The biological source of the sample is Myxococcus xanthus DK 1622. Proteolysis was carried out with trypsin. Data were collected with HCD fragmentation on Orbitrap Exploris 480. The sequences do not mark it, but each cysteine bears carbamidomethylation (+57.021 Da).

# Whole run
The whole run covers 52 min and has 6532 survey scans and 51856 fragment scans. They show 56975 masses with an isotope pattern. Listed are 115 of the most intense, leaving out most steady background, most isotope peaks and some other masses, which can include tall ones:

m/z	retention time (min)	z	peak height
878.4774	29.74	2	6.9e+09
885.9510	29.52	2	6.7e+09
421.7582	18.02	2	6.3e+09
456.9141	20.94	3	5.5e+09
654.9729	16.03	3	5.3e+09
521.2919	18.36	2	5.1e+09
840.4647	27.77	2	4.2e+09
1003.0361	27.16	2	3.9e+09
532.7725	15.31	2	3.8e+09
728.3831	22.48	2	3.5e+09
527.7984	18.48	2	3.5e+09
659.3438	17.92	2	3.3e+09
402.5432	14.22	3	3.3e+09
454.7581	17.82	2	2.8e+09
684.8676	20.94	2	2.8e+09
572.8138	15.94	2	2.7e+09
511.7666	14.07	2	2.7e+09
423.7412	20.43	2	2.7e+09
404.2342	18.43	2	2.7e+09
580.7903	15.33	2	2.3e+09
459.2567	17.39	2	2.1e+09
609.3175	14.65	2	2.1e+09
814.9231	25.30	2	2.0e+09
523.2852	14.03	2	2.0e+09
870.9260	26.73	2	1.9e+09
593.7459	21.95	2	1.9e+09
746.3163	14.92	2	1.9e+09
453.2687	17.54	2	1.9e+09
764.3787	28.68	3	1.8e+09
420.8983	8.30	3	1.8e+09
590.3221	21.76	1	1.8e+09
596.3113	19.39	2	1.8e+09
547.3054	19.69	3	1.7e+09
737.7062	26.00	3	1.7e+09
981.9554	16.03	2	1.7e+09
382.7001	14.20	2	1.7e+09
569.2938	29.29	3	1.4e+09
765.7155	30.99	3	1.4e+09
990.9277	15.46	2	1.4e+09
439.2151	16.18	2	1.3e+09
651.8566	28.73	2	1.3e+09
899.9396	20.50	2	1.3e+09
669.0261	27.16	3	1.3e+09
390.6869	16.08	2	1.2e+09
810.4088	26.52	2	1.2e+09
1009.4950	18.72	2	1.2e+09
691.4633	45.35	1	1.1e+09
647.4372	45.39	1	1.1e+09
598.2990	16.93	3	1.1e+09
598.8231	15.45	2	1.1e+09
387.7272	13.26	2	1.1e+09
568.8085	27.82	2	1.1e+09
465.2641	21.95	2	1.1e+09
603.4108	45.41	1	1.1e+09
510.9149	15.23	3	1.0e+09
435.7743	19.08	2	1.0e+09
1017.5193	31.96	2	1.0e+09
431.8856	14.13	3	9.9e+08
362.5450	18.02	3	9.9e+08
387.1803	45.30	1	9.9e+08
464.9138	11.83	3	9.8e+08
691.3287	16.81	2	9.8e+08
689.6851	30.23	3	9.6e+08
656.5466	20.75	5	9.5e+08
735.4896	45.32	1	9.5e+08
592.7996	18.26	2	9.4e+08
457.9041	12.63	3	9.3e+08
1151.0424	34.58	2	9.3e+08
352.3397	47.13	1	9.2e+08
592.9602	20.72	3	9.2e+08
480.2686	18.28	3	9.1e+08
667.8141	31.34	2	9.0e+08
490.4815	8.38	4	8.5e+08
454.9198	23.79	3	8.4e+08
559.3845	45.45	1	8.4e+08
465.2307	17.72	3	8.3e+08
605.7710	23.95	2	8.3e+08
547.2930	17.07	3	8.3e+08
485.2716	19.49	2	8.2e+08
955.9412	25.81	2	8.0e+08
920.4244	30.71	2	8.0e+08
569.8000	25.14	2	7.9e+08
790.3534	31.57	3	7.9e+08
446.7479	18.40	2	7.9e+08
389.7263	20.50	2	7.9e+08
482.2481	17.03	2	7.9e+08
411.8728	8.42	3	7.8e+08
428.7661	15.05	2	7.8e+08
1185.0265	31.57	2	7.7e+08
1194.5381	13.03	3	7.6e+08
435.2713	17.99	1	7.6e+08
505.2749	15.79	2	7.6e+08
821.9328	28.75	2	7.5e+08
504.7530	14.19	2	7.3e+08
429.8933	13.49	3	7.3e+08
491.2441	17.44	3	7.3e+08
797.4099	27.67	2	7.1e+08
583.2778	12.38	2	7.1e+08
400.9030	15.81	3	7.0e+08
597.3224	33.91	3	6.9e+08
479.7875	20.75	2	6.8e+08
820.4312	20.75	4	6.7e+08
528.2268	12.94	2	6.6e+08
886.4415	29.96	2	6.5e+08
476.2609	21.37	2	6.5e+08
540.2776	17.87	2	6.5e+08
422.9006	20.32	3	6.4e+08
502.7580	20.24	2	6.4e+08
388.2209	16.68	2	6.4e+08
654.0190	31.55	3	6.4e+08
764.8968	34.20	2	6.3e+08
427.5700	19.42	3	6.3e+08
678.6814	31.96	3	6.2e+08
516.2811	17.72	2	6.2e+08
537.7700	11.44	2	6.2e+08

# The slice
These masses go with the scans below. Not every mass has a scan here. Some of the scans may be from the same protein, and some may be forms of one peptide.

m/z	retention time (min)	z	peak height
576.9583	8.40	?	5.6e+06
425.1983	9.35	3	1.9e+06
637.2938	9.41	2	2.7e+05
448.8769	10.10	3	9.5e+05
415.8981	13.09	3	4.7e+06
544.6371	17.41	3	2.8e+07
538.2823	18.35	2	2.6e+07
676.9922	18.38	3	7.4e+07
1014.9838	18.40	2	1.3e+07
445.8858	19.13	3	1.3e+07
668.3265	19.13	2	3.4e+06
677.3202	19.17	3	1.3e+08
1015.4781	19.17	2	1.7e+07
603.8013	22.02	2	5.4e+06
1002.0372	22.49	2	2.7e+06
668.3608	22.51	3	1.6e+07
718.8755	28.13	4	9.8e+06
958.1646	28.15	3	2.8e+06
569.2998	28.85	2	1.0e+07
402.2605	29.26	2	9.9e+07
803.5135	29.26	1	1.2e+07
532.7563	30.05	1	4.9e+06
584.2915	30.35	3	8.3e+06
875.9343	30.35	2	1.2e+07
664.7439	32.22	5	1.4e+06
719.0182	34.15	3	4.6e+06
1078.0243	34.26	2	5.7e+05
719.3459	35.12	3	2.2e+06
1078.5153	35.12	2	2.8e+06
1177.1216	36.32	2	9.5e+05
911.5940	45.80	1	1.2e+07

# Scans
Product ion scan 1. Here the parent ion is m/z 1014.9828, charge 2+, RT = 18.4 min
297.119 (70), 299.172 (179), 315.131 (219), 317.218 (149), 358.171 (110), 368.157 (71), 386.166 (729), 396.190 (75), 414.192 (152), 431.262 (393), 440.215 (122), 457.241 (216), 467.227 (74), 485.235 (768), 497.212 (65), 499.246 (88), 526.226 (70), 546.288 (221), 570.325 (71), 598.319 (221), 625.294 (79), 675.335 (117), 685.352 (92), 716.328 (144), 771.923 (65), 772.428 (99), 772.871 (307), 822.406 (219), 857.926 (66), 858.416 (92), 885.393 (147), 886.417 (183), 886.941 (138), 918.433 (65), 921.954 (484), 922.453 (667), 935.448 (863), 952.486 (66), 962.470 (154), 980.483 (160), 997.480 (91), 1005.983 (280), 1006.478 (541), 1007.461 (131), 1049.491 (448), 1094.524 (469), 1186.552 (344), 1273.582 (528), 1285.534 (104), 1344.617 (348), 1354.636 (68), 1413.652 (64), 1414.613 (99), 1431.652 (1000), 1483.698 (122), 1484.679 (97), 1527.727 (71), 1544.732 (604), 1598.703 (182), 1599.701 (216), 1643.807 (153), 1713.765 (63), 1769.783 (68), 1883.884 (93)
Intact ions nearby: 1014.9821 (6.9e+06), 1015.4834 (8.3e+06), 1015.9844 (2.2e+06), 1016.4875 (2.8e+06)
Ions assigned:
317.218 → y3 +GIK
431.262 → y4 +N
546.288 → y5 +D
675.335 → y6 +E
935.448 → y8 +PY
1049.491 → y9 +N
1186.552 → y10 +H
1273.582 → y11 +S
1344.617 → y12 +A
1431.652 → y13 +S
716.328 → y13^2
1544.732 → y14 +I
772.871 → y14^2
1643.807 → y15 +V
822.406 → y15^2
857.926 → y16^2 +A
921.954 → y18^2 +AG
315.131 → b4
386.166 → b5 +A
485.235 → b6 +V
598.319 → b7 +I
685.352 → b8 +S
980.483 → b11 +ASH
1094.524 → b12 +N
1354.636 → b14 +PY
1483.698 → b15 +E
1598.703 → b16 +D
1769.783 → b18 +NG
885.393 → b18^2
918.433 → y8-NH3
1413.652 → y13-H2O
1414.613 → y13-NH3
1527.727 → y14-NH3
297.119 → b4-H2O
368.157 → b5-H2O
467.227 → b6-H2O
962.470 → b11-H2O
358.171 → a5
457.241 → a6
570.325 → a7
952.486 → a11
1005.983 → precursor-H2O^2
1006.478 → precursor-NH3^2
299.172 → int. AGAV
922.453 → y18^2 iso1
1599.701 → b16 iso1
Top hit: ADAGAVISASHNPYEDNGIK, 99%
From: Phosphoglucosamine mutase (glmM, Q1D498)

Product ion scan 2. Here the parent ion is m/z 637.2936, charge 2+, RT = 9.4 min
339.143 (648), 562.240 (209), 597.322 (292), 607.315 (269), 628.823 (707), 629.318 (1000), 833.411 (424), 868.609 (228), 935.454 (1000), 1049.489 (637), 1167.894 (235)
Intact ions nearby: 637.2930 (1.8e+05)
Relative to scan 1, the neutral mass is about 755.38 Da lighter. Shared peaks include scan 1's y8 and y9. Moved by the same mass: scan 1's b12 to 339.143 (b3 here).
Ions assigned:
935.454 → y8
1049.489 → y9 +N
339.143 → b3 +SHN
Top hit: SHNPYEDNGIK, 60%; else something unlisted, 40%
From: Phosphoglucosamine mutase (glmM, Q1D498), if the peptide is right

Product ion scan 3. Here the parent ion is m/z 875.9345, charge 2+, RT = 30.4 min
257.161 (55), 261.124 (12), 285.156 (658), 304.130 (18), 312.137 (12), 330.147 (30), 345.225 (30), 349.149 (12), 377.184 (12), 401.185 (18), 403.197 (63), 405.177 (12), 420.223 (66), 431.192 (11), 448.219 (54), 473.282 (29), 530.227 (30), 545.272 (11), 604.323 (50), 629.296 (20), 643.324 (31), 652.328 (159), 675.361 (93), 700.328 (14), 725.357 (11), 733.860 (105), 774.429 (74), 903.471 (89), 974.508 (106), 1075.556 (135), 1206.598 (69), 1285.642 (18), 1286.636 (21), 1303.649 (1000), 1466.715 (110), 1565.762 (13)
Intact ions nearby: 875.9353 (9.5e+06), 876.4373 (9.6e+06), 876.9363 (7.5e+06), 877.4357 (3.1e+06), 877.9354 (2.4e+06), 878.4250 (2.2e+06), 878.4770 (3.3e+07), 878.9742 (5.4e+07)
Ions assigned:
345.225 → y3 +LGR
473.282 → y4 +Q
604.323 → y5 +M
675.361 → y6 +A
774.429 → y7 +V
903.471 → y8 +E
974.508 → y9 +A
1075.556 → y10 +T
1206.598 → y11 +M
1303.649 → y12 +P
652.328 → y12^2
1466.715 → y13 +Y
733.860 → y13^2
285.156 → b3 +ANV
448.219 → b4 +Y
545.272 → b5 +P
1285.642 → y12-H2O
643.324 → y12-H2O^2
431.192 → b4-NH3
257.161 → a3
420.223 → a4
261.124 → int. YP
304.130 → int. MTA
312.137 → int. PMT-H2O
330.147 → int. PMT
377.184 → int. NVY
401.185 → int. PMTA
530.227 → int. PMTAE
629.296 → int. PMTAEV
1286.636 → y12-H2O iso1
Top hit: ANVYPMTAEVAMQLGR, 99%
From: Phosphoglucosamine mutase (glmM, Q1D498)

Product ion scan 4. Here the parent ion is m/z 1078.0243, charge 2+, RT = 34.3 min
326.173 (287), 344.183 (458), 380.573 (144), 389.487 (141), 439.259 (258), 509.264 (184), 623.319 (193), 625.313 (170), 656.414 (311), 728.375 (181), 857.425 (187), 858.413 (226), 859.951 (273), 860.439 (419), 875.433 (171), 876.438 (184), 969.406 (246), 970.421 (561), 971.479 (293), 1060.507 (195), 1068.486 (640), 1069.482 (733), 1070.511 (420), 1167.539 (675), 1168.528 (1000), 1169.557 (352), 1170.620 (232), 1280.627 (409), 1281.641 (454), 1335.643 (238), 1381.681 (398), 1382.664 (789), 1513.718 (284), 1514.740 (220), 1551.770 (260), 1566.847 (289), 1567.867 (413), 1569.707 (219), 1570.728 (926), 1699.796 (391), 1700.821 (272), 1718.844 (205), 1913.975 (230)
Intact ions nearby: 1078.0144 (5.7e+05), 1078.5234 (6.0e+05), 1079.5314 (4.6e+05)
Ions assigned:
509.264 → y5
623.319 → y6 +N
969.406 → y9 +DCA
1068.486 → y10 +V
1167.539 → y11 +V
1280.627 → y12 +I
1381.681 → y13 +T
344.183 → b3 +ELT
875.433 → b8
326.173 → b3-H2O
439.259 → b4-H2O
625.313 → b6-H2O
1514.740 → b14-H2O
876.438 → b8 iso1
1069.482 → y10 iso1
1281.641 → y12 iso1
Top hit: ELTLEGMTIVVDCANGAAYK, 90%
From: Phosphoglucosamine mutase (glmM, Q1D498)

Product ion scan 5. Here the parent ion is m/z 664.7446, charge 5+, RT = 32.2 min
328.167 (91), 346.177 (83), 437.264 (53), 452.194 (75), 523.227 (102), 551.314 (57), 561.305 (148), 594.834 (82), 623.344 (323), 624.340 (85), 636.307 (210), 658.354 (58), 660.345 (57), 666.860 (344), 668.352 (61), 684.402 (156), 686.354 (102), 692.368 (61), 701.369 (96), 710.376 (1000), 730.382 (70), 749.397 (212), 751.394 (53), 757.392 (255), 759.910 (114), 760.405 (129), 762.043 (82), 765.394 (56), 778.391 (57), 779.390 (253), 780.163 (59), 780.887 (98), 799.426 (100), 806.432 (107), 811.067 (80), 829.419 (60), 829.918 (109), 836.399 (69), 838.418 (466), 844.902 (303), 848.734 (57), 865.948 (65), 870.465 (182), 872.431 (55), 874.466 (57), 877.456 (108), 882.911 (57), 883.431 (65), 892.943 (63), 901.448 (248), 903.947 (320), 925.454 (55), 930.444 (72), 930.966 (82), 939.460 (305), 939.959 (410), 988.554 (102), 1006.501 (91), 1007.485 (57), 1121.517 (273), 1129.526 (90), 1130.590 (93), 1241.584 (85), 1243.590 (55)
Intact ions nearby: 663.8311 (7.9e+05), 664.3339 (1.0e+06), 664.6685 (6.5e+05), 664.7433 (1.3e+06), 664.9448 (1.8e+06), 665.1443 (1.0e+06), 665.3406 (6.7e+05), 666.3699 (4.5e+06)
Ions assigned:
437.264 → y8^2
988.554 → y9 +D
551.314 → y10^2 +I
594.834 → y11^2 +S
623.344 → y12^2 +G
666.860 → y13^2 +S
710.376 → y14^2 +S
759.910 → y15^2 +V
668.352 → y19^3
561.305 → b5
658.354 → b6 +P
844.902 → b15^2
901.448 → b16^2 +L
701.369 → y14-H2O^2
751.394 → y15-NH3^2
836.399 → b15-NH3^2
892.943 → b16-NH3^2
Top hit: DGFKLPDETEGKIEELVSSGSIDSIRPTATK, 90%
From: Phosphoglucosamine mutase (glmM, Q1D498)

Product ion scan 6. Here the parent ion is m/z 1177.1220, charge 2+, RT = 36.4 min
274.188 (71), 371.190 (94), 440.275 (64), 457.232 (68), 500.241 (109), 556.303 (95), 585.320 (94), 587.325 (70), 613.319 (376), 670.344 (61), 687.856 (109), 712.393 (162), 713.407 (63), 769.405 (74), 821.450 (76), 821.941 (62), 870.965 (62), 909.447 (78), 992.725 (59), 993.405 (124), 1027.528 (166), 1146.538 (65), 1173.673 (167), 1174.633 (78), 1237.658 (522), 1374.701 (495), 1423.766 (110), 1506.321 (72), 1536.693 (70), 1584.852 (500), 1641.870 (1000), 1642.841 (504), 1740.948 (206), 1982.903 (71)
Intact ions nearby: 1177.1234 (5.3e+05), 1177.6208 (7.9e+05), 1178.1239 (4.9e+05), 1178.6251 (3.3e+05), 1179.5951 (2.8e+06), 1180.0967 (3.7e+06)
Ions assigned:
909.447 → y8
1374.701 → y13
687.856 → y13^2
1584.852 → y15 +PL
1641.870 → y16 +G
821.450 → y16^2
1740.948 → y17 +V
870.965 → y17^2
371.190 → b4
500.241 → b5 +E
613.319 → b6 +L
712.393 → b7 +V
769.405 → b8 +G
457.232 → int. DVEL
Top hit: GVDVELVGPLPTPGISNITTSMR, 90%
From: Phosphoglucosamine mutase (glmM, Q1D498)

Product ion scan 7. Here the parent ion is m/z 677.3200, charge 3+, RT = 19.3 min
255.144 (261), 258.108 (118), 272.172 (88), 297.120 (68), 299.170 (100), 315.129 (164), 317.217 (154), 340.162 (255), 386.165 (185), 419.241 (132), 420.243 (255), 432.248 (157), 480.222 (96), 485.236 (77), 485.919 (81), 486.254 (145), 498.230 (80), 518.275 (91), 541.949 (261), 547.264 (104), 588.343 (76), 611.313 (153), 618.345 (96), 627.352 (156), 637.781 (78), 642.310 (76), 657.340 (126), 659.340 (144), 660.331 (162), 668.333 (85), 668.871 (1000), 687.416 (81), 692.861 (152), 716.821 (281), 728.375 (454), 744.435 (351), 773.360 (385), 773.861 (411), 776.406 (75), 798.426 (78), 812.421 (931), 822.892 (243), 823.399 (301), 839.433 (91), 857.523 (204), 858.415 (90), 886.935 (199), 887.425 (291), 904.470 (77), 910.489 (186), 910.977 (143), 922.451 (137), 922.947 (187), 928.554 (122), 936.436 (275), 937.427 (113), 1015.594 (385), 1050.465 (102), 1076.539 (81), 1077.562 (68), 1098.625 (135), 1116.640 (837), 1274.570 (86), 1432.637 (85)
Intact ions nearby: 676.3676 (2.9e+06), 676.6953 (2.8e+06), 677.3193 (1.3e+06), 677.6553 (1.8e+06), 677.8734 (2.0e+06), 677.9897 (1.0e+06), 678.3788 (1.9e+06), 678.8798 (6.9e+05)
Relative to scan 1, the neutral mass is about 0.99 Da heavier. Shared peaks include that scan's b4, b5, b6 and y3. Shifted by that mass: that scan's y4 to 432.248, y5 to 547.264, y8 to 936.436, y9 to 1050.465, y11 to 1274.570.
Ions assigned:
317.217 → y3 +GIK
432.248 → y4 +N(deam)
547.264 → y5 +D
936.436 → y8 +PYE
1050.465 → y9 +N
1274.570 → y11 +SH
637.781 → y11^2
1432.637 → y13 +SA
716.821 → y13^2
773.360 → y14^2 +I
822.892 → y15^2 +V
858.415 → y16^2 +A
886.935 → y17^2 +G
922.451 → y18^2 +A
258.108 → b3 +ADA
315.129 → b4 +G
386.165 → b5 +A
485.236 → b6 +V
297.120 → b4-H2O
299.170 → int. AGAV
773.861 → y14^2 iso1
823.399 → y15^2 iso1
922.947 → y18^2 iso1
Top hit: ADAGAVISASHNPYEDN(deam)GIK, 98%
From: Phosphoglucosamine mutase (glmM, Q1D498)

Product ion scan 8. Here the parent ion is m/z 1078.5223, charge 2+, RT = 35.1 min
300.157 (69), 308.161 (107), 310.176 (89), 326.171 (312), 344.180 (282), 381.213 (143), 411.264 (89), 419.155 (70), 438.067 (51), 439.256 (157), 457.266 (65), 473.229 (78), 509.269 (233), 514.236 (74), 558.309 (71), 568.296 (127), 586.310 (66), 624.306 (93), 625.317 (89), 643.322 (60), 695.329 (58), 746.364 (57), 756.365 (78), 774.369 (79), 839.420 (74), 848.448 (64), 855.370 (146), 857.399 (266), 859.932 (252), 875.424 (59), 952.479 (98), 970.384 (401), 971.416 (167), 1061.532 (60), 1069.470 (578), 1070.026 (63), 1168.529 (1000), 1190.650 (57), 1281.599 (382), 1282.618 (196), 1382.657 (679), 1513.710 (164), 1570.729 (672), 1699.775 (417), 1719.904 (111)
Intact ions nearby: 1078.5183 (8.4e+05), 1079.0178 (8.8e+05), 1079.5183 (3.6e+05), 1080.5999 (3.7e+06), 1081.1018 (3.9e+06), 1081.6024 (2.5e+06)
Relative to scan 4, this peptide measures about 1.00 Da heavier. The peaks in common include that scan's b3, b8 and y5. Shifted by that mass: that scan's y6 to 624.306, y9 to 970.384, y10 to 1069.470, y11 to 1168.529, y12 to 1281.599.
Ions assigned:
310.176 → y2 +YK
381.213 → y3 +A
509.269 → y5 +GA
624.306 → y6 +N(deam)
695.329 → y7 +A
855.370 → y8 +C
970.384 → y9 +D
1069.470 → y10 +V
1168.529 → y11 +V
1281.599 → y12 +I
1382.657 → y13 +T
1513.710 → y14 +M
1570.729 → y15 +G
1699.775 → y16 +E
344.180 → b3 +ELT
457.266 → b4 +L
586.310 → b5 +E
643.322 → b6 +G
774.369 → b7 +M
875.424 → b8 +T
326.171 → b3-H2O
439.256 → b4-H2O
568.296 → b5-H2O
625.317 → b6-H2O
756.365 → b7-H2O
857.399 → b8-H2O
558.309 → a5
300.157 → int. LEG
Top hit: ELTLEGMTIVVDCAN(deam)GAAYK, 90%
From: Phosphoglucosamine mutase (glmM, Q1D498)

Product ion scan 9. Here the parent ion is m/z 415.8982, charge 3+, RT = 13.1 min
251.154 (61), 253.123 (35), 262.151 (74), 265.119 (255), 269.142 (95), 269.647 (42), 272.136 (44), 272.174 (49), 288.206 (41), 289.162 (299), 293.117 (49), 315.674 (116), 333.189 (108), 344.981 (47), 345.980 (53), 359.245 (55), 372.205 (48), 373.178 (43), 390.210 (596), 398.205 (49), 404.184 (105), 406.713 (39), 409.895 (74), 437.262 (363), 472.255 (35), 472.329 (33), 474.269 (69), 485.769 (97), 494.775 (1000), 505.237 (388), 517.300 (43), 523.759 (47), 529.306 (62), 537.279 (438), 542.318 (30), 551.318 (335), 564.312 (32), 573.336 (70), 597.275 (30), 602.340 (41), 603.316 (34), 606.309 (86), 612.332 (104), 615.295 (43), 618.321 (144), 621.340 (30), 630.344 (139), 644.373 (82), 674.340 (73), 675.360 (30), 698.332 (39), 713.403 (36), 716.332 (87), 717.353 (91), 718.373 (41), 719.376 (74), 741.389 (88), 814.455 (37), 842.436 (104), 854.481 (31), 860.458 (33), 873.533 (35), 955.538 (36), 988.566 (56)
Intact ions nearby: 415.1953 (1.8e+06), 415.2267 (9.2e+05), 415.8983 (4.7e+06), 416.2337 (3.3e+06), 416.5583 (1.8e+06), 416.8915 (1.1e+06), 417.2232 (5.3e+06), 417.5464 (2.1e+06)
Ions assigned:
517.300 → y5
437.262 → y8^2 +SIR
494.775 → y9^2 +D
551.318 → y10^2 +I
485.769 → y9-H2O^2
542.318 → y10-H2O^2
409.895 → precursor-H2O^3
472.255 → int. DSIR
Top hit: GSIDSIRPTATK, 80%; else something unlisted, 20%
From: Phosphoglucosamine mutase (glmM, Q1D498), if the peptide is right

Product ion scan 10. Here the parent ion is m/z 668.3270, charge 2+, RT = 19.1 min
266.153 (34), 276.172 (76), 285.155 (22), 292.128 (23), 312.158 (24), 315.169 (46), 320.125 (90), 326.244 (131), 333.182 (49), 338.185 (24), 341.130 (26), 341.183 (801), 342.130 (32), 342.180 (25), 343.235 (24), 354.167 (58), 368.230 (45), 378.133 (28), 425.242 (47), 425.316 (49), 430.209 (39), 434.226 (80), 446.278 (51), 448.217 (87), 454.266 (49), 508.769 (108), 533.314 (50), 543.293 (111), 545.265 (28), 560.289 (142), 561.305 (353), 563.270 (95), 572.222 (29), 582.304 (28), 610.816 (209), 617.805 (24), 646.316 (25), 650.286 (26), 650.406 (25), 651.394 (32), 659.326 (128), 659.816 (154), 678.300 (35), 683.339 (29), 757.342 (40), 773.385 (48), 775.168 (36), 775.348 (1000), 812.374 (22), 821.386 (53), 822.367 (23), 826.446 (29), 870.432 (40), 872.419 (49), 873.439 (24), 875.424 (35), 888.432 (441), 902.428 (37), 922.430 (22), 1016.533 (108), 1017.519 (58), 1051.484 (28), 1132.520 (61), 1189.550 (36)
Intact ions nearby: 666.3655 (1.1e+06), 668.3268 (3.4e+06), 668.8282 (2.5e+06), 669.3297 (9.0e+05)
Ions assigned:
333.182 → y3 +EGK
434.226 → y4 +T
563.270 → y5 +E
678.300 → y6 +D
775.348 → y7 +P
888.432 → y8 +L
1016.533 → y9 +K
508.769 → y9^2
582.304 → y10^2 +F
610.816 → y11^2 +G
320.125 → b3 +DGF
448.217 → b4 +K
561.305 → b5 +L
773.385 → b7 +PD
902.428 → b8 +E
1132.520 → b10 +TE
1189.550 → b11 +G
315.169 → y3-H2O
545.265 → y5-H2O
757.342 → y7-H2O
870.432 → y8-H2O
430.209 → b4-H2O
543.293 → b5-H2O
292.128 → a3
533.314 → a5
659.326 → precursor-H2O^2
659.816 → precursor-NH3^2
276.172 → int. FK
342.130 → int. PDE
446.278 → int. GFKL
454.266 → int. KLPD
572.222 → int. PDETE
Top hit: DGFKLPDETEGK, 99%
From: Phosphoglucosamine mutase (glmM, Q1D498)

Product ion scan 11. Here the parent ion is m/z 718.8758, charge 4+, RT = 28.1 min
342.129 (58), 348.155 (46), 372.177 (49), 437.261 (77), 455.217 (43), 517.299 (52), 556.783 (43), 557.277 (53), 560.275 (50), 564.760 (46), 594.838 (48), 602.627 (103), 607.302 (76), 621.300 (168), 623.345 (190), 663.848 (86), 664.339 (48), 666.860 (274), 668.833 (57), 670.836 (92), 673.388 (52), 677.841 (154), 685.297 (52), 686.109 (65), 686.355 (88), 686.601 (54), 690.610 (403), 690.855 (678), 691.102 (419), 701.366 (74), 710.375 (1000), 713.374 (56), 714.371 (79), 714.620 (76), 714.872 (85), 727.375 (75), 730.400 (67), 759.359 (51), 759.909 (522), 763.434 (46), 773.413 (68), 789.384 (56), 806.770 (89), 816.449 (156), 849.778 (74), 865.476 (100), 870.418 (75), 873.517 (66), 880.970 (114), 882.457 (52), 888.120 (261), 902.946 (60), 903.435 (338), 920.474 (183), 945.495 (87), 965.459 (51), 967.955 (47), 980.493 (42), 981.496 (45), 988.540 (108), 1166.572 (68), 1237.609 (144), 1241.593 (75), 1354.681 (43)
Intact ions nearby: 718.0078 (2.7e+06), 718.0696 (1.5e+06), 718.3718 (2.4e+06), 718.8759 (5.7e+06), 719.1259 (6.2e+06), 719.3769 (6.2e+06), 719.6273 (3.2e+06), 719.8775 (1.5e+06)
Compared with scan 5, this peptide measures about 447.21 Da lighter. Recurring here: that scan's y8^2, y9, y11^2, y12^2, y13^2, y14^2 and y15^2. Shifted by that mass, divided by the ion's charge: scan 5's b15^2 to 621.300 (b11^2 here), b16^2 to 677.841 (b12^2 here).
Ions assigned:
517.299 → y5
873.517 → y8 +SIR
437.261 → y8^2
988.540 → y9 +D
594.838 → y11^2 +SI
623.345 → y12^2 +G
666.860 → y13^2 +S
710.375 → y14^2 +S
759.909 → y15^2 +V
816.449 → y16^2 +L
880.970 → y17^2 +E
945.495 → y18^2 +E
806.770 → y23^3
849.778 → y24^3 +E
888.120 → y25^3 +D
920.474 → y26^3 +P
690.610 → y26^4
455.217 → b4
685.297 → b6 +TE
870.418 → b8 +GK
556.783 → b10^2 +IE
1241.593 → b11 +E
621.300 → b11^2
1354.681 → b12 +L
677.841 → b12^2
727.375 → b13^2 +V
701.366 → y14-H2O^2
668.833 → b12-H2O^2
714.371 → precursor-H2O^4
714.620 → precursor-NH3^4
342.129 → int. PDE
372.177 → int. IEE
690.855 → y26^4 iso1
691.102 → y26^4 iso2
714.872 → precursor-NH3^4 iso1
Top hit: LPDETEGKIEELVSSGSIDSIRPTATK, 99%
From: Phosphoglucosamine mutase (glmM, Q1D498)

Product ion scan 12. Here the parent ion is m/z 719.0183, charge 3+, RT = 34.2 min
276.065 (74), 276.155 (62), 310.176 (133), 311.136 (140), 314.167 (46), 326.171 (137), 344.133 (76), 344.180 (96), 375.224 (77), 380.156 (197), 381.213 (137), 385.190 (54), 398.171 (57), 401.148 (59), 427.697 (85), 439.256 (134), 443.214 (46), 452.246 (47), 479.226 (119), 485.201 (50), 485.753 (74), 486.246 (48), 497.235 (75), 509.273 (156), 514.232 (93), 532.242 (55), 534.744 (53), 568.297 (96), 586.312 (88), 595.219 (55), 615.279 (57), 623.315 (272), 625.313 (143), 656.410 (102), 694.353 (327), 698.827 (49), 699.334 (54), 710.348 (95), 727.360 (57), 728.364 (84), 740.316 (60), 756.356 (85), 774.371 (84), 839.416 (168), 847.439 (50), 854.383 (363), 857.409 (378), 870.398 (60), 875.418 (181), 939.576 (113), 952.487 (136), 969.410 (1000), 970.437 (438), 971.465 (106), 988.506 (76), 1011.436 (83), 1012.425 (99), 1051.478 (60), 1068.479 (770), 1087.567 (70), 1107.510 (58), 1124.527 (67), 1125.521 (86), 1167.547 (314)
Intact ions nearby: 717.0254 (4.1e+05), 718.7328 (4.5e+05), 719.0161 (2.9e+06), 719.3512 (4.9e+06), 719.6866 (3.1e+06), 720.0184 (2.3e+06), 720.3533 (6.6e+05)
Same neutral mass as scan 4, in a different charge state and at about the same time. Shared peaks include that scan's b3, b8, y5, y6, y9, y10 and y11.
Ions assigned:
310.176 → y2 +YK
381.213 → y3 +A
452.246 → y4 +A
509.273 → y5 +G
623.315 → y6 +N
694.353 → y7 +A
854.383 → y8 +C
427.697 → y8^2
969.410 → y9 +D
1068.479 → y10 +V
534.744 → y10^2
1167.547 → y11 +V
344.180 → b3 +ELT
586.312 → b5 +LE
774.371 → b7 +GM
875.418 → b8 +T
988.506 → b9 +I
1087.567 → b10 +V
326.171 → b3-H2O
439.256 → b4-H2O
568.297 → b5-H2O
625.313 → b6-H2O
756.356 → b7-H2O
857.409 → b8-H2O
276.065 → int. DC
Top hit: ELTLEGMTIVVDCANGAAYK, 99%
From: Phosphoglucosamine mutase (glmM, Q1D498)

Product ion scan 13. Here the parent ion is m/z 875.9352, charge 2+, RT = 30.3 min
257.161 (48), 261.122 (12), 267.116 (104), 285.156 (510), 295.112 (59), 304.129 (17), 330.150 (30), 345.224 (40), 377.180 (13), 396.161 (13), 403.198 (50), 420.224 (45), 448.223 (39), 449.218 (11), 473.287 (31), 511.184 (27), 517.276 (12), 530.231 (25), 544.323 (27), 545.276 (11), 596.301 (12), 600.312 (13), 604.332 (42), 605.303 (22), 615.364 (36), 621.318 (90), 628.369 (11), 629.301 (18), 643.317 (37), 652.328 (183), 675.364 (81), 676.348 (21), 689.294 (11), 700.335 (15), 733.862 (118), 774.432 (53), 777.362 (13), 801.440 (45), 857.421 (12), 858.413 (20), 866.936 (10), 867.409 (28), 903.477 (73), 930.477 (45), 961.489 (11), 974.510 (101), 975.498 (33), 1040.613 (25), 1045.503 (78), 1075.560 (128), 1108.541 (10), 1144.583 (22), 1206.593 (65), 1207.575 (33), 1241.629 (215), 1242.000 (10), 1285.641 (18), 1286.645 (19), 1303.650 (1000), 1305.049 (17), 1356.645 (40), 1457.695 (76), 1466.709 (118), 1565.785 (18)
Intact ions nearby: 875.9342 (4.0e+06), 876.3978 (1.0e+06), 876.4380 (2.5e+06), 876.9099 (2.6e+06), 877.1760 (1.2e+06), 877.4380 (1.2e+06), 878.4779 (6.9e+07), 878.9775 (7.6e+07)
Same precursor as scan 3 and at about the same time. Recurring here: scan 3's y8, y9, y10, y11, y12, y12^2, y13 and y13^2.
Ions assigned:
345.224 → y3 +LGR
473.287 → y4 +Q
604.332 → y5 +M
675.364 → y6 +A
774.432 → y7 +V
903.477 → y8 +E
974.510 → y9 +A
1075.560 → y10 +T
1206.593 → y11 +M
1303.650 → y12 +P
652.328 → y12^2
1466.709 → y13 +Y
733.862 → y13^2
1565.785 → y14 +V
285.156 → b3 +ANV
448.223 → b4 +Y
545.276 → b5 +P
777.362 → b7 +MT
1285.641 → y12-H2O
1286.645 → y12-NH3
643.317 → y12-H2O^2
257.161 → a3
420.224 → a4
517.276 → a5
866.936 → precursor-H2O^2
867.409 → precursor-NH3^2
261.122 → int. YP
330.150 → int. PMT
377.180 → int. NVY
530.231 → int. PMTAE
629.301 → int. PMTAEV
Top hit: ANVYPMTAEVAMQLGR, 99%
From: Phosphoglucosamine mutase (glmM, Q1D498)

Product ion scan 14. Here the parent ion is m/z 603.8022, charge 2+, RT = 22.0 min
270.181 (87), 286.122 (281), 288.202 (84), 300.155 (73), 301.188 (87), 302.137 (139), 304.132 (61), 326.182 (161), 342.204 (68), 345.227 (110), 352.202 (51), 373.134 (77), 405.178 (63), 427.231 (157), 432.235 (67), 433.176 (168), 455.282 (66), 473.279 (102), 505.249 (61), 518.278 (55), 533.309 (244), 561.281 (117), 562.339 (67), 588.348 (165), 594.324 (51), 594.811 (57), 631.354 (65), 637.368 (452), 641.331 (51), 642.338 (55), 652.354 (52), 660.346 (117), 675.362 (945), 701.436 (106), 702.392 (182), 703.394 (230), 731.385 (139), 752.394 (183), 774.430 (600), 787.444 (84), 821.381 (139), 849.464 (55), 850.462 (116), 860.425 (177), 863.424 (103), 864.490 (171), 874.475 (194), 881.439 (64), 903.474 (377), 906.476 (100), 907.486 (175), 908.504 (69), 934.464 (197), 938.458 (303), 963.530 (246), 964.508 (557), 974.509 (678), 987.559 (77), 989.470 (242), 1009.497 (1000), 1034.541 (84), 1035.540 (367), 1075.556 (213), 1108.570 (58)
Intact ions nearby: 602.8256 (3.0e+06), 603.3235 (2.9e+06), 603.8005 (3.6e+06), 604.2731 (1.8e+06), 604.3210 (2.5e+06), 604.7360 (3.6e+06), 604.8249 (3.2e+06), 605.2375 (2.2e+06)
Compared with scan 3, the neutral mass is about 544.26 Da lighter. Recurring here: that scan's y3, y4, y6, y7, y8, y9 and y10.
Ions assigned:
345.227 → y3 +LGR
473.279 → y4 +Q
675.362 → y6 +AM
774.430 → y7 +V
903.474 → y8 +E
974.509 → y9 +A
1075.556 → y10 +T
304.132 → b3 +MTA
433.176 → b4 +E
286.122 → b3-H2O
405.178 → a4
300.155 → int. AEV
302.137 → int. TAE
Top hit: MTAEVAMQLGR, 99%
From: Phosphoglucosamine mutase (glmM, Q1D498)

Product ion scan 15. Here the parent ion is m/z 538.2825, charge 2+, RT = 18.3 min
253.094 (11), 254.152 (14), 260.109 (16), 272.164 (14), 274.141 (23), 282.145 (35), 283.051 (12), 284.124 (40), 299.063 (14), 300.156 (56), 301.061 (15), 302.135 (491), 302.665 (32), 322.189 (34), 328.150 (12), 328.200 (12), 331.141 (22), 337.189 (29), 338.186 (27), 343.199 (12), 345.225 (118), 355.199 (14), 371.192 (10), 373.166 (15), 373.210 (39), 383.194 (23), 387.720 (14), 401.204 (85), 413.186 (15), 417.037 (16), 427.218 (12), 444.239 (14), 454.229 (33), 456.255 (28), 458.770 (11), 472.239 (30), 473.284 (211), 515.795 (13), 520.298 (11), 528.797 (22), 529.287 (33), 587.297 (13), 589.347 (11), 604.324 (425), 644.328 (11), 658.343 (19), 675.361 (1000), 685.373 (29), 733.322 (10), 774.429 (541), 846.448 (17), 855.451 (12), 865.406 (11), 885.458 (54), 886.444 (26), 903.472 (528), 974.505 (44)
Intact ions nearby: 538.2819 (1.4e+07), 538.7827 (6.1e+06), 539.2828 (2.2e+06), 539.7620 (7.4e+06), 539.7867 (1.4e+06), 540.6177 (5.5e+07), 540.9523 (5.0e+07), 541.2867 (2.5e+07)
Relative to scan 14, this peptide measures about 131.04 Da lighter. Recurring here: scan 14's y3, y4, y6, y7, y8 and y9. Shifted by that mass: that scan's b4 to 302.135 (b3 here).
Ions assigned:
345.225 → y3 +LGR
473.284 → y4 +Q
604.324 → y5 +M
302.665 → y5^2
675.361 → y6 +A
338.186 → y6^2
774.429 → y7 +V
387.720 → y7^2
903.472 → y8 +E
974.505 → y9 +A
302.135 → b3 +TAE
401.204 → b4 +V
472.239 → b5 +A
328.200 → y3-NH3
456.255 → y4-NH3
587.297 → y5-NH3
885.458 → y8-H2O
886.444 → y8-NH3
284.124 → b3-H2O
383.194 → b4-H2O
454.229 → b5-H2O
274.141 → a3
373.210 → a4
260.109 → int. MQ
282.145 → int. AEV-H2O
300.156 → int. AEV
331.141 → int. AMQ
371.192 → int. AEVA
Top hit: TAEVAMQLGR, 99%
From: Phosphoglucosamine mutase (glmM, Q1D498)

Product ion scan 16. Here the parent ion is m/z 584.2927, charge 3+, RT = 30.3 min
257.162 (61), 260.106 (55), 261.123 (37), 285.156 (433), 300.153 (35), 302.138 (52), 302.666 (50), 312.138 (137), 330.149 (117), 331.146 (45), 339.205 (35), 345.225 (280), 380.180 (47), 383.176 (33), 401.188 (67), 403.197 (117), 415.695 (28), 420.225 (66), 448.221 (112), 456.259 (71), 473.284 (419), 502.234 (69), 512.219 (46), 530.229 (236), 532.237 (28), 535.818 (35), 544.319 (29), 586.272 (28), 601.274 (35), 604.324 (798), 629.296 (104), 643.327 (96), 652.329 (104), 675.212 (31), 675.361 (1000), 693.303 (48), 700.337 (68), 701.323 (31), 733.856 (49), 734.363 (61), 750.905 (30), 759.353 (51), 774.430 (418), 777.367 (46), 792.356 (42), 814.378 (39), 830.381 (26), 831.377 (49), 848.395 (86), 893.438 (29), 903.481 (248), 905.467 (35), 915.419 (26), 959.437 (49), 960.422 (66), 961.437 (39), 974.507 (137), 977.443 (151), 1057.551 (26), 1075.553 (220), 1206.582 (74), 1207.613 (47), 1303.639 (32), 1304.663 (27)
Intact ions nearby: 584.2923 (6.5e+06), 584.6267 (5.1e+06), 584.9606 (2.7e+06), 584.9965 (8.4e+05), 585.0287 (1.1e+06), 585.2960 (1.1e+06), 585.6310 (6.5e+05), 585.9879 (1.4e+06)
Same neutral mass as scan 13, at another charge and at about the same time. Recurring here: that scan's y7, y8, y9, y10, y11, y12, y12^2 and y13^2.
Ions assigned:
345.225 → y3 +LGR
473.284 → y4 +Q
604.324 → y5 +M
302.666 → y5^2
675.361 → y6 +A
774.430 → y7 +V
903.481 → y8 +E
974.507 → y9 +A
1075.553 → y10 +T
1206.582 → y11 +M
1303.639 → y12 +P
652.329 → y12^2
733.856 → y13^2 +Y
285.156 → b3 +ANV
448.221 → b4 +Y
777.367 → b7 +PMT
848.395 → b8 +A
977.443 → b9 +E
456.259 → y4-NH3
1057.551 → y10-H2O
643.327 → y12-H2O^2
759.353 → b7-H2O
830.381 → b8-H2O
831.377 → b8-NH3
959.437 → b9-H2O
960.422 → b9-NH3
257.162 → a3
420.225 → a4
260.106 → int. MQ
261.123 → int. YP
300.153 → int. AEV
302.138 → int. TAE
312.138 → int. PMT-H2O
330.149 → int. PMT
331.146 → int. AMQ
401.188 → int. PMTA
530.229 → int. PMTAE
629.296 → int. PMTAEV
734.363 → y13^2 iso1
Top hit: ANVYPMTAEVAMQLGR, 99%
From: Phosphoglucosamine mutase (glmM, Q1D498)

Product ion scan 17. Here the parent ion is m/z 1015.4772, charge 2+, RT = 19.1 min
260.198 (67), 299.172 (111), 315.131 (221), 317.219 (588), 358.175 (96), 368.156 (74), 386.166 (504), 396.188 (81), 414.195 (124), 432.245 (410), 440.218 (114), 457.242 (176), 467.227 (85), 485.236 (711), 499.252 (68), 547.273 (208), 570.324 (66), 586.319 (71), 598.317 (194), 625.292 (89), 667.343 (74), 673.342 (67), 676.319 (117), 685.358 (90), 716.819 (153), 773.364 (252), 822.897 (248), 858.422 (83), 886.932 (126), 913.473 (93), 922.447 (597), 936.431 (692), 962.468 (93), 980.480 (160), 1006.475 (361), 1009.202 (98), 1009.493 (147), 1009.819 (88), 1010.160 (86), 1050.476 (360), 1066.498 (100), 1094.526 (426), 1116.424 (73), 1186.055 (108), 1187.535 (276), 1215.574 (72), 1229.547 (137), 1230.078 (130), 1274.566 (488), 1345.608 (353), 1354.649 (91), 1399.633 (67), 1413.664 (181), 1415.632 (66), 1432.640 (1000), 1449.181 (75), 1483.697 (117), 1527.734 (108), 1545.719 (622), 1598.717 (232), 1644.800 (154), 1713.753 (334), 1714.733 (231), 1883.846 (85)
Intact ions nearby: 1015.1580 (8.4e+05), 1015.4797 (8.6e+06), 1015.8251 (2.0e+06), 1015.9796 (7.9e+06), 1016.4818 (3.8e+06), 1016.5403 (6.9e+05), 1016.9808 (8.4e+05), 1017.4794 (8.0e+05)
The same neutral mass as scan 7, in a different charge state and at about the same time. The peaks in common include that scan's y11, y13, y13^2, y14^2, y15^2, y16^2, y17^2 and y18^2.
Ions assigned:
260.198 → y2 +IK
317.219 → y3 +G
432.245 → y4 +N(deam)
547.273 → y5 +D
676.319 → y6 +E
936.431 → y8 +PY
1050.476 → y9 +N
1187.535 → y10 +H
1274.566 → y11 +S
1345.608 → y12 +A
1432.640 → y13 +S
716.819 → y13^2
1545.719 → y14 +I
773.364 → y14^2
1644.800 → y15 +V
822.897 → y15^2
858.422 → y16^2 +A
886.932 → y17^2 +G
922.447 → y18^2 +A
315.131 → b4
386.166 → b5 +A
485.236 → b6 +V
598.317 → b7 +I
685.358 → b8 +S
980.480 → b11 +ASH
1094.526 → b12 +N
1354.649 → b14 +PY
1483.697 → b15 +E
1598.717 → b16 +D
1713.753 → b17 +N(deam)
1883.846 → b19 +GI
368.156 → b5-H2O
467.227 → b6-H2O
667.343 → b8-H2O
962.468 → b11-H2O
358.175 → a5
457.242 → a6
570.324 → a7
1006.475 → precursor-H2O^2
299.172 → int. AGAV
Top hit: ADAGAVISASHNPYEDN(deam)GIK, 99%
From: Phosphoglucosamine mutase (glmM, Q1D498)

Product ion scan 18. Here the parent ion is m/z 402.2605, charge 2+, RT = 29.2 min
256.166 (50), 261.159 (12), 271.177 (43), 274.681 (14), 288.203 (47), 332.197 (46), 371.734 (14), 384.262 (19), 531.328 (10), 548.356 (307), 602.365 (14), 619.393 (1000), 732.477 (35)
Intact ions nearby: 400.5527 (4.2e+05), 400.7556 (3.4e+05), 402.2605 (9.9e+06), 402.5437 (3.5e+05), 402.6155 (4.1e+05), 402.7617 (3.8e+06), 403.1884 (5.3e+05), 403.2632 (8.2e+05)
Ions assigned:
288.203 → y2 +IR
548.356 → y4 +FL
274.681 → y4^2
619.393 → y5 +A
732.477 → y6 +L
256.166 → b3 +ALA
271.177 → y2-NH3
384.262 → y3-NH3
531.328 → y4-NH3
602.365 → y5-NH3
261.159 → int. FL
332.197 → int. LAF
Top hit: ALAFLIR, 98%
From: Phosphoglucosamine mutase (glmM, Q1D498)

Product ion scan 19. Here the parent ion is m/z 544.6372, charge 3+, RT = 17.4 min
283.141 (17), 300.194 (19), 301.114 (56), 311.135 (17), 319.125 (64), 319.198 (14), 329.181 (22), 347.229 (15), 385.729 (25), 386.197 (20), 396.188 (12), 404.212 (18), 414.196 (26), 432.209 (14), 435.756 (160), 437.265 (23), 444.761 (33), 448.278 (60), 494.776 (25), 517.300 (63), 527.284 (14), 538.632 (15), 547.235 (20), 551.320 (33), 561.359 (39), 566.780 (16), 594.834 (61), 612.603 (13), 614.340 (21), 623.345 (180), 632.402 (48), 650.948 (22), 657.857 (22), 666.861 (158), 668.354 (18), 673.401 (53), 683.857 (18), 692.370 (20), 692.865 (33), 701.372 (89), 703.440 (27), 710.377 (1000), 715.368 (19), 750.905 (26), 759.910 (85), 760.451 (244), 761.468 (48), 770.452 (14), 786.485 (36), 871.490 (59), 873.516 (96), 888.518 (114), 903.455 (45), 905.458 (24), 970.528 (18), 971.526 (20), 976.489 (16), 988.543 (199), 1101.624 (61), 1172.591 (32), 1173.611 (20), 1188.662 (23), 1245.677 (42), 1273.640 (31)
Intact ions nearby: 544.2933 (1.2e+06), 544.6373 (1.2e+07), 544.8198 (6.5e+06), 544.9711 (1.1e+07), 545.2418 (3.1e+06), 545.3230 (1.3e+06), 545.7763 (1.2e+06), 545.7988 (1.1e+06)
Against scan 11, this peptide measures about 1240.58 Da lighter. Shared peaks include that scan's y8, y8^2, y9, y11^2, y12^2, y13^2, y14^2 and y15^2.
Ions assigned:
319.198 → y3 +ATK
517.300 → y5 +PT
673.401 → y6 +R
786.485 → y7 +I
873.516 → y8 +S
437.265 → y8^2
988.543 → y9 +D
494.776 → y9^2
1101.624 → y10 +I
551.320 → y10^2
1188.662 → y11 +S
594.834 → y11^2
1245.677 → y12 +G
623.345 → y12^2
666.861 → y13^2 +S
710.377 → y14^2 +S
759.910 → y15^2 +V
300.194 → b3 +LVS
970.528 → y9-H2O
971.526 → y9-NH3
614.340 → y12-H2O^2
657.857 → y13-H2O^2
701.372 → y14-H2O^2
750.905 → y15-H2O^2
538.632 → precursor-H2O^3
319.125 → int. SSGS
Top hit: LVSSGSIDSIRPTATK, 99%
From: Phosphoglucosamine mutase (glmM, Q1D498)

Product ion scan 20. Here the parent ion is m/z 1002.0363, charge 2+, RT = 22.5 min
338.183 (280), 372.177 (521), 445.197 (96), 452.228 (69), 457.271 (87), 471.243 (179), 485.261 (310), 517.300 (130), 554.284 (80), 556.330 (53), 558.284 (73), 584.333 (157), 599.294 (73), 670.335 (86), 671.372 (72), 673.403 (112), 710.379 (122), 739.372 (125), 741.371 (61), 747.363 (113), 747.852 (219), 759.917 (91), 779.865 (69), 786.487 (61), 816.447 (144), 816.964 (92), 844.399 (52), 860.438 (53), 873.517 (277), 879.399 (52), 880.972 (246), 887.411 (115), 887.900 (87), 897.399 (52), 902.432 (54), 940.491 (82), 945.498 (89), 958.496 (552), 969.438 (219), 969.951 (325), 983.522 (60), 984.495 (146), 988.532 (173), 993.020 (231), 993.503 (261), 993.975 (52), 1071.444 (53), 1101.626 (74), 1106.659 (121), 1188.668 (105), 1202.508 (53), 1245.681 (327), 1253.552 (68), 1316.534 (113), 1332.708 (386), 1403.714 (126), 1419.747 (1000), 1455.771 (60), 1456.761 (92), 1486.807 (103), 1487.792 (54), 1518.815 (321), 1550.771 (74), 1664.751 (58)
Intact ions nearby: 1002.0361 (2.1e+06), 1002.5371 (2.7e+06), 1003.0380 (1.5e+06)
Compared with scan 19, the neutral mass is about 371.17 Da heavier. Recurring here: that scan's y7, y8, y9, y10, y11, y12, y14^2 and y15^2. Shifted by that mass: that scan's b3 to 671.372 (b6 here).
Ions assigned:
517.300 → y5
673.403 → y6 +R
786.487 → y7 +I
873.517 → y8 +S
988.532 → y9 +D
1101.626 → y10 +I
1188.668 → y11 +S
1245.681 → y12 +G
1332.708 → y13 +S
1419.747 → y14 +S
710.379 → y14^2
1518.815 → y15 +V
759.917 → y15^2
816.447 → y16^2 +L
880.972 → y17^2 +E
945.498 → y18^2 +E
372.177 → b3 +IEE
485.261 → b4 +L
584.333 → b5 +V
671.372 → b6 +S
902.432 → b9 +SGS
993.020 → precursor-H2O^2
471.243 → int. EELV
Top hit: IEELVSSGSIDSIRPTATK, 99%
From: Phosphoglucosamine mutase (glmM, Q1D498)
Likely interfering peptide: SGVAHFAAENEQAAIVMTR, charge 2, m/z 1001.49; its peaks: b5 452.228, b6 599.294, b7 670.335, b8 741.371, y14 1550.771

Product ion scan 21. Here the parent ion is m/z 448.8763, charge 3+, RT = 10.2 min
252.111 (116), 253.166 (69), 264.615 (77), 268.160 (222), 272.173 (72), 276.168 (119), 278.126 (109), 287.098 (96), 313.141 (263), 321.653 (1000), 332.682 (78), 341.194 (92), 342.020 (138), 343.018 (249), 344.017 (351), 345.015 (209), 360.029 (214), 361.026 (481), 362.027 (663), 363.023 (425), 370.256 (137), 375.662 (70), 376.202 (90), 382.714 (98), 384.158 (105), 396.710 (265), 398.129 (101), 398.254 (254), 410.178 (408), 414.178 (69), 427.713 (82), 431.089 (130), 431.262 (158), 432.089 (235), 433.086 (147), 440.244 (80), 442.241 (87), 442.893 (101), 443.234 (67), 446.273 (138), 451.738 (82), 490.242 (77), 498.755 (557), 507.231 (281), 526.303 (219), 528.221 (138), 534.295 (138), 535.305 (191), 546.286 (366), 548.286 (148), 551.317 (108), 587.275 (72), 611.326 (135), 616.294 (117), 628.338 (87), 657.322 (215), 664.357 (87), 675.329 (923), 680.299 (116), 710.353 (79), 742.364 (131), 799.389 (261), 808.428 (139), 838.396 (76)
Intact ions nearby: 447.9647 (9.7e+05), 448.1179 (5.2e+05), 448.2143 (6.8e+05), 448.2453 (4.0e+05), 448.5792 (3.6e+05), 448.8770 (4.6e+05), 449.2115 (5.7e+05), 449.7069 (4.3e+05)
Against scan 1, the neutral mass is about 684.34 Da lighter. Shared peaks include that scan's y4, y5 and y6. Moved by the same mass: that scan's b12 to 410.178 (b4 here).
Ions assigned:
431.262 → y4
546.286 → y5 +D
675.329 → y6 +E
838.396 → y7 +Y
410.178 → b4
507.231 → b5 +P
657.322 → y6-H2O
278.126 → b3-H2O
287.098 → int. DNG
Top hit: ASHNPYEDNGIK, 90%
From: Phosphoglucosamine mutase (glmM, Q1D498)

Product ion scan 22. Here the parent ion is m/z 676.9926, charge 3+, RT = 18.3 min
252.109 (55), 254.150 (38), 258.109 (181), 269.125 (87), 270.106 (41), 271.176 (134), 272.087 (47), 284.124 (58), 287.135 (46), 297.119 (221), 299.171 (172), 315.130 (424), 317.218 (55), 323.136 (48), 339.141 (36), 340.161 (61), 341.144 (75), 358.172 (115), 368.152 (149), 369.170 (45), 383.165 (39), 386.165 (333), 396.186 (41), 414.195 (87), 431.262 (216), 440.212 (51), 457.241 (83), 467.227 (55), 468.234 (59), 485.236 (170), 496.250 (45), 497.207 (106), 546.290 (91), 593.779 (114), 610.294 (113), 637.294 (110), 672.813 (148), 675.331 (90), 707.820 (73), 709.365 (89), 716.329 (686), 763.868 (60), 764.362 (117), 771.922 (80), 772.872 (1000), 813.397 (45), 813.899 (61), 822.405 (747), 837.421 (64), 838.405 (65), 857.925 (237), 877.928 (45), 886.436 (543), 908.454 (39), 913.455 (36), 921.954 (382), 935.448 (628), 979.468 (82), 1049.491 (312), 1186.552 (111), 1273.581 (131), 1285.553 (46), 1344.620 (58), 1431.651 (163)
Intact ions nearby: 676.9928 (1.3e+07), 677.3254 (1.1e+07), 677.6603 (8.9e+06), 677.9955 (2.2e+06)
Same neutral mass as scan 1, in a different charge state and at about the same time. The peaks in common include that scan's y11, y12, y13, y13^2, y14^2, y15^2, y16^2 and y18^2.
Ions assigned:
317.218 → y3 +GIK
431.262 → y4 +N
546.290 → y5 +D
675.331 → y6 +E
935.448 → y8 +PY
1049.491 → y9 +N
1186.552 → y10 +H
593.779 → y10^2
1273.581 → y11 +S
637.294 → y11^2
1344.620 → y12 +A
672.813 → y12^2
1431.651 → y13 +S
716.329 → y13^2
772.872 → y14^2 +I
822.405 → y15^2 +V
857.925 → y16^2 +A
886.436 → y17^2 +G
921.954 → y18^2 +A
979.468 → y19^2 +D
258.109 → b3 +ADA
315.130 → b4 +G
386.165 → b5 +A
485.236 → b6 +V
707.820 → y13-NH3^2
763.868 → y14-H2O^2
764.362 → y14-NH3^2
813.397 → y15-H2O^2
813.899 → y15-NH3^2
877.928 → y17-NH3^2
297.119 → b4-H2O
467.227 → b6-H2O
287.135 → a4
358.172 → a5
457.241 → a6
252.109 → int. HN
299.171 → int. AGAV
339.141 → int. SHN
383.165 → int. SASH
Top hit: ADAGAVISASHNPYEDNGIK, 99%
From: Phosphoglucosamine mutase (glmM, Q1D498)

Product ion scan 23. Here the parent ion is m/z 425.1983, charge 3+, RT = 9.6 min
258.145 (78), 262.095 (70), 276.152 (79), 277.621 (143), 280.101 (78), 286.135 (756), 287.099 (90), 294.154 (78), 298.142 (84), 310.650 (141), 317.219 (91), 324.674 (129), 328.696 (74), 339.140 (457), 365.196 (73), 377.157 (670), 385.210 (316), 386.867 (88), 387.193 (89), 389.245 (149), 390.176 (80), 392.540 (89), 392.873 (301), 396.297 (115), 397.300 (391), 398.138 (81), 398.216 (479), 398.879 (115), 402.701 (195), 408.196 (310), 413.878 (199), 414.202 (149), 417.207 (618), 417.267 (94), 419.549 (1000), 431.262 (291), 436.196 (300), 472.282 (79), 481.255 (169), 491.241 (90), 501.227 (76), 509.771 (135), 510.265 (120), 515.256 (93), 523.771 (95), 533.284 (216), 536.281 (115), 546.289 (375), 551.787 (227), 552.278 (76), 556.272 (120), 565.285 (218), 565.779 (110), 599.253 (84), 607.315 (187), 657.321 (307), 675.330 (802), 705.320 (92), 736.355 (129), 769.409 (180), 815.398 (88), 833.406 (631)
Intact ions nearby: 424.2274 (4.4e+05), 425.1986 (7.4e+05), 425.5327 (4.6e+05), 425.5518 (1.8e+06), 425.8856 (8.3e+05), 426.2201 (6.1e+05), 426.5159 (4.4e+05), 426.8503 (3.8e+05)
Compared with scan 21, this peptide measures about 71.03 Da lighter. Shared peaks include that scan's y4, y5 and y6. Moved by the same mass: scan 21's b4 to 339.140 (b3 here), b5 to 436.196 (b4 here).
Ions assigned:
317.219 → y3 +GIK
431.262 → y4 +N
546.289 → y5 +D
675.330 → y6 +E
339.140 → b3 +SHN
436.196 → b4 +P
599.253 → b5 +Y
657.321 → y6-H2O
287.099 → int. DNG
Top hit: SHNPYEDNGIK, 99%
From: Phosphoglucosamine mutase (glmM, Q1D498)

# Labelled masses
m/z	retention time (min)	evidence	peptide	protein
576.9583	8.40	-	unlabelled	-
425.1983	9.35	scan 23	SHNPYEDNGIK	glmM
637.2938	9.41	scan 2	SHNPYEDNGIK (uncertain)	glmM, if the peptide is right
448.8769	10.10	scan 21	ASHNPYEDNGIK	glmM
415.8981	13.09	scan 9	GSIDSIRPTATK (uncertain)	glmM, if the peptide is right
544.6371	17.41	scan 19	LVSSGSIDSIRPTATK	glmM
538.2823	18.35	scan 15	TAEVAMQLGR	glmM
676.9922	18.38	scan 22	ADAGAVISASHNPYEDNGIK	glmM
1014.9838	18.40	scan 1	ADAGAVISASHNPYEDNGIK	glmM
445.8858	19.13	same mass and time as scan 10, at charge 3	DGFKLPDETEGK	glmM
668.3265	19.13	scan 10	DGFKLPDETEGK	glmM
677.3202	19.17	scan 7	ADAGAVISASHNPYEDN(deam)GIK	glmM
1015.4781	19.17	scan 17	ADAGAVISASHNPYEDN(deam)GIK	glmM
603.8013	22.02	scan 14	MTAEVAMQLGR	glmM
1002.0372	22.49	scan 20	IEELVSSGSIDSIRPTATK	glmM
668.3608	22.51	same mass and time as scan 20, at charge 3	IEELVSSGSIDSIRPTATK	glmM
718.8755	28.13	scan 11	LPDETEGKIEELVSSGSIDSIRPTATK	glmM
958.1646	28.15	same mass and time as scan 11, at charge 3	LPDETEGKIEELVSSGSIDSIRPTATK	glmM
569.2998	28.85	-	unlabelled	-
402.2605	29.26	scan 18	ALAFLIR	glmM
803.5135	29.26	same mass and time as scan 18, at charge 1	ALAFLIR	glmM
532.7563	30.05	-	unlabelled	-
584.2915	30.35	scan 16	ANVYPMTAEVAMQLGR	glmM
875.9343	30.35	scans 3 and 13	ANVYPMTAEVAMQLGR	glmM
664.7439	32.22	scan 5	DGFKLPDETEGKIEELVSSGSIDSIRPTATK	glmM
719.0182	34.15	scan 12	ELTLEGMTIVVDCANGAAYK	glmM
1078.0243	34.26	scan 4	ELTLEGMTIVVDCANGAAYK	glmM
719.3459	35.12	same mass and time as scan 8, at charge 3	ELTLEGMTIVVDCAN(deam)GAAYK	glmM
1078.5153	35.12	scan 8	ELTLEGMTIVVDCAN(deam)GAAYK	glmM
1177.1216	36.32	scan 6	GVDVELVGPLPTPGISNITTSMR	glmM
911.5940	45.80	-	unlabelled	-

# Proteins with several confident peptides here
- Scans 1, 3, 4, 5, 6, 7, 8, 10, 11, 12, 13, 14, 15, 16, 17, 18, 19, 20, 21, 22 and 23: 14 peptides of Phosphoglucosamine mutase (glmM, Q1D498). These scans cover residues 22-44, 77-119, 124-154 and 179-198 of its 458 residues. Scans 2 and 9 may belong here too.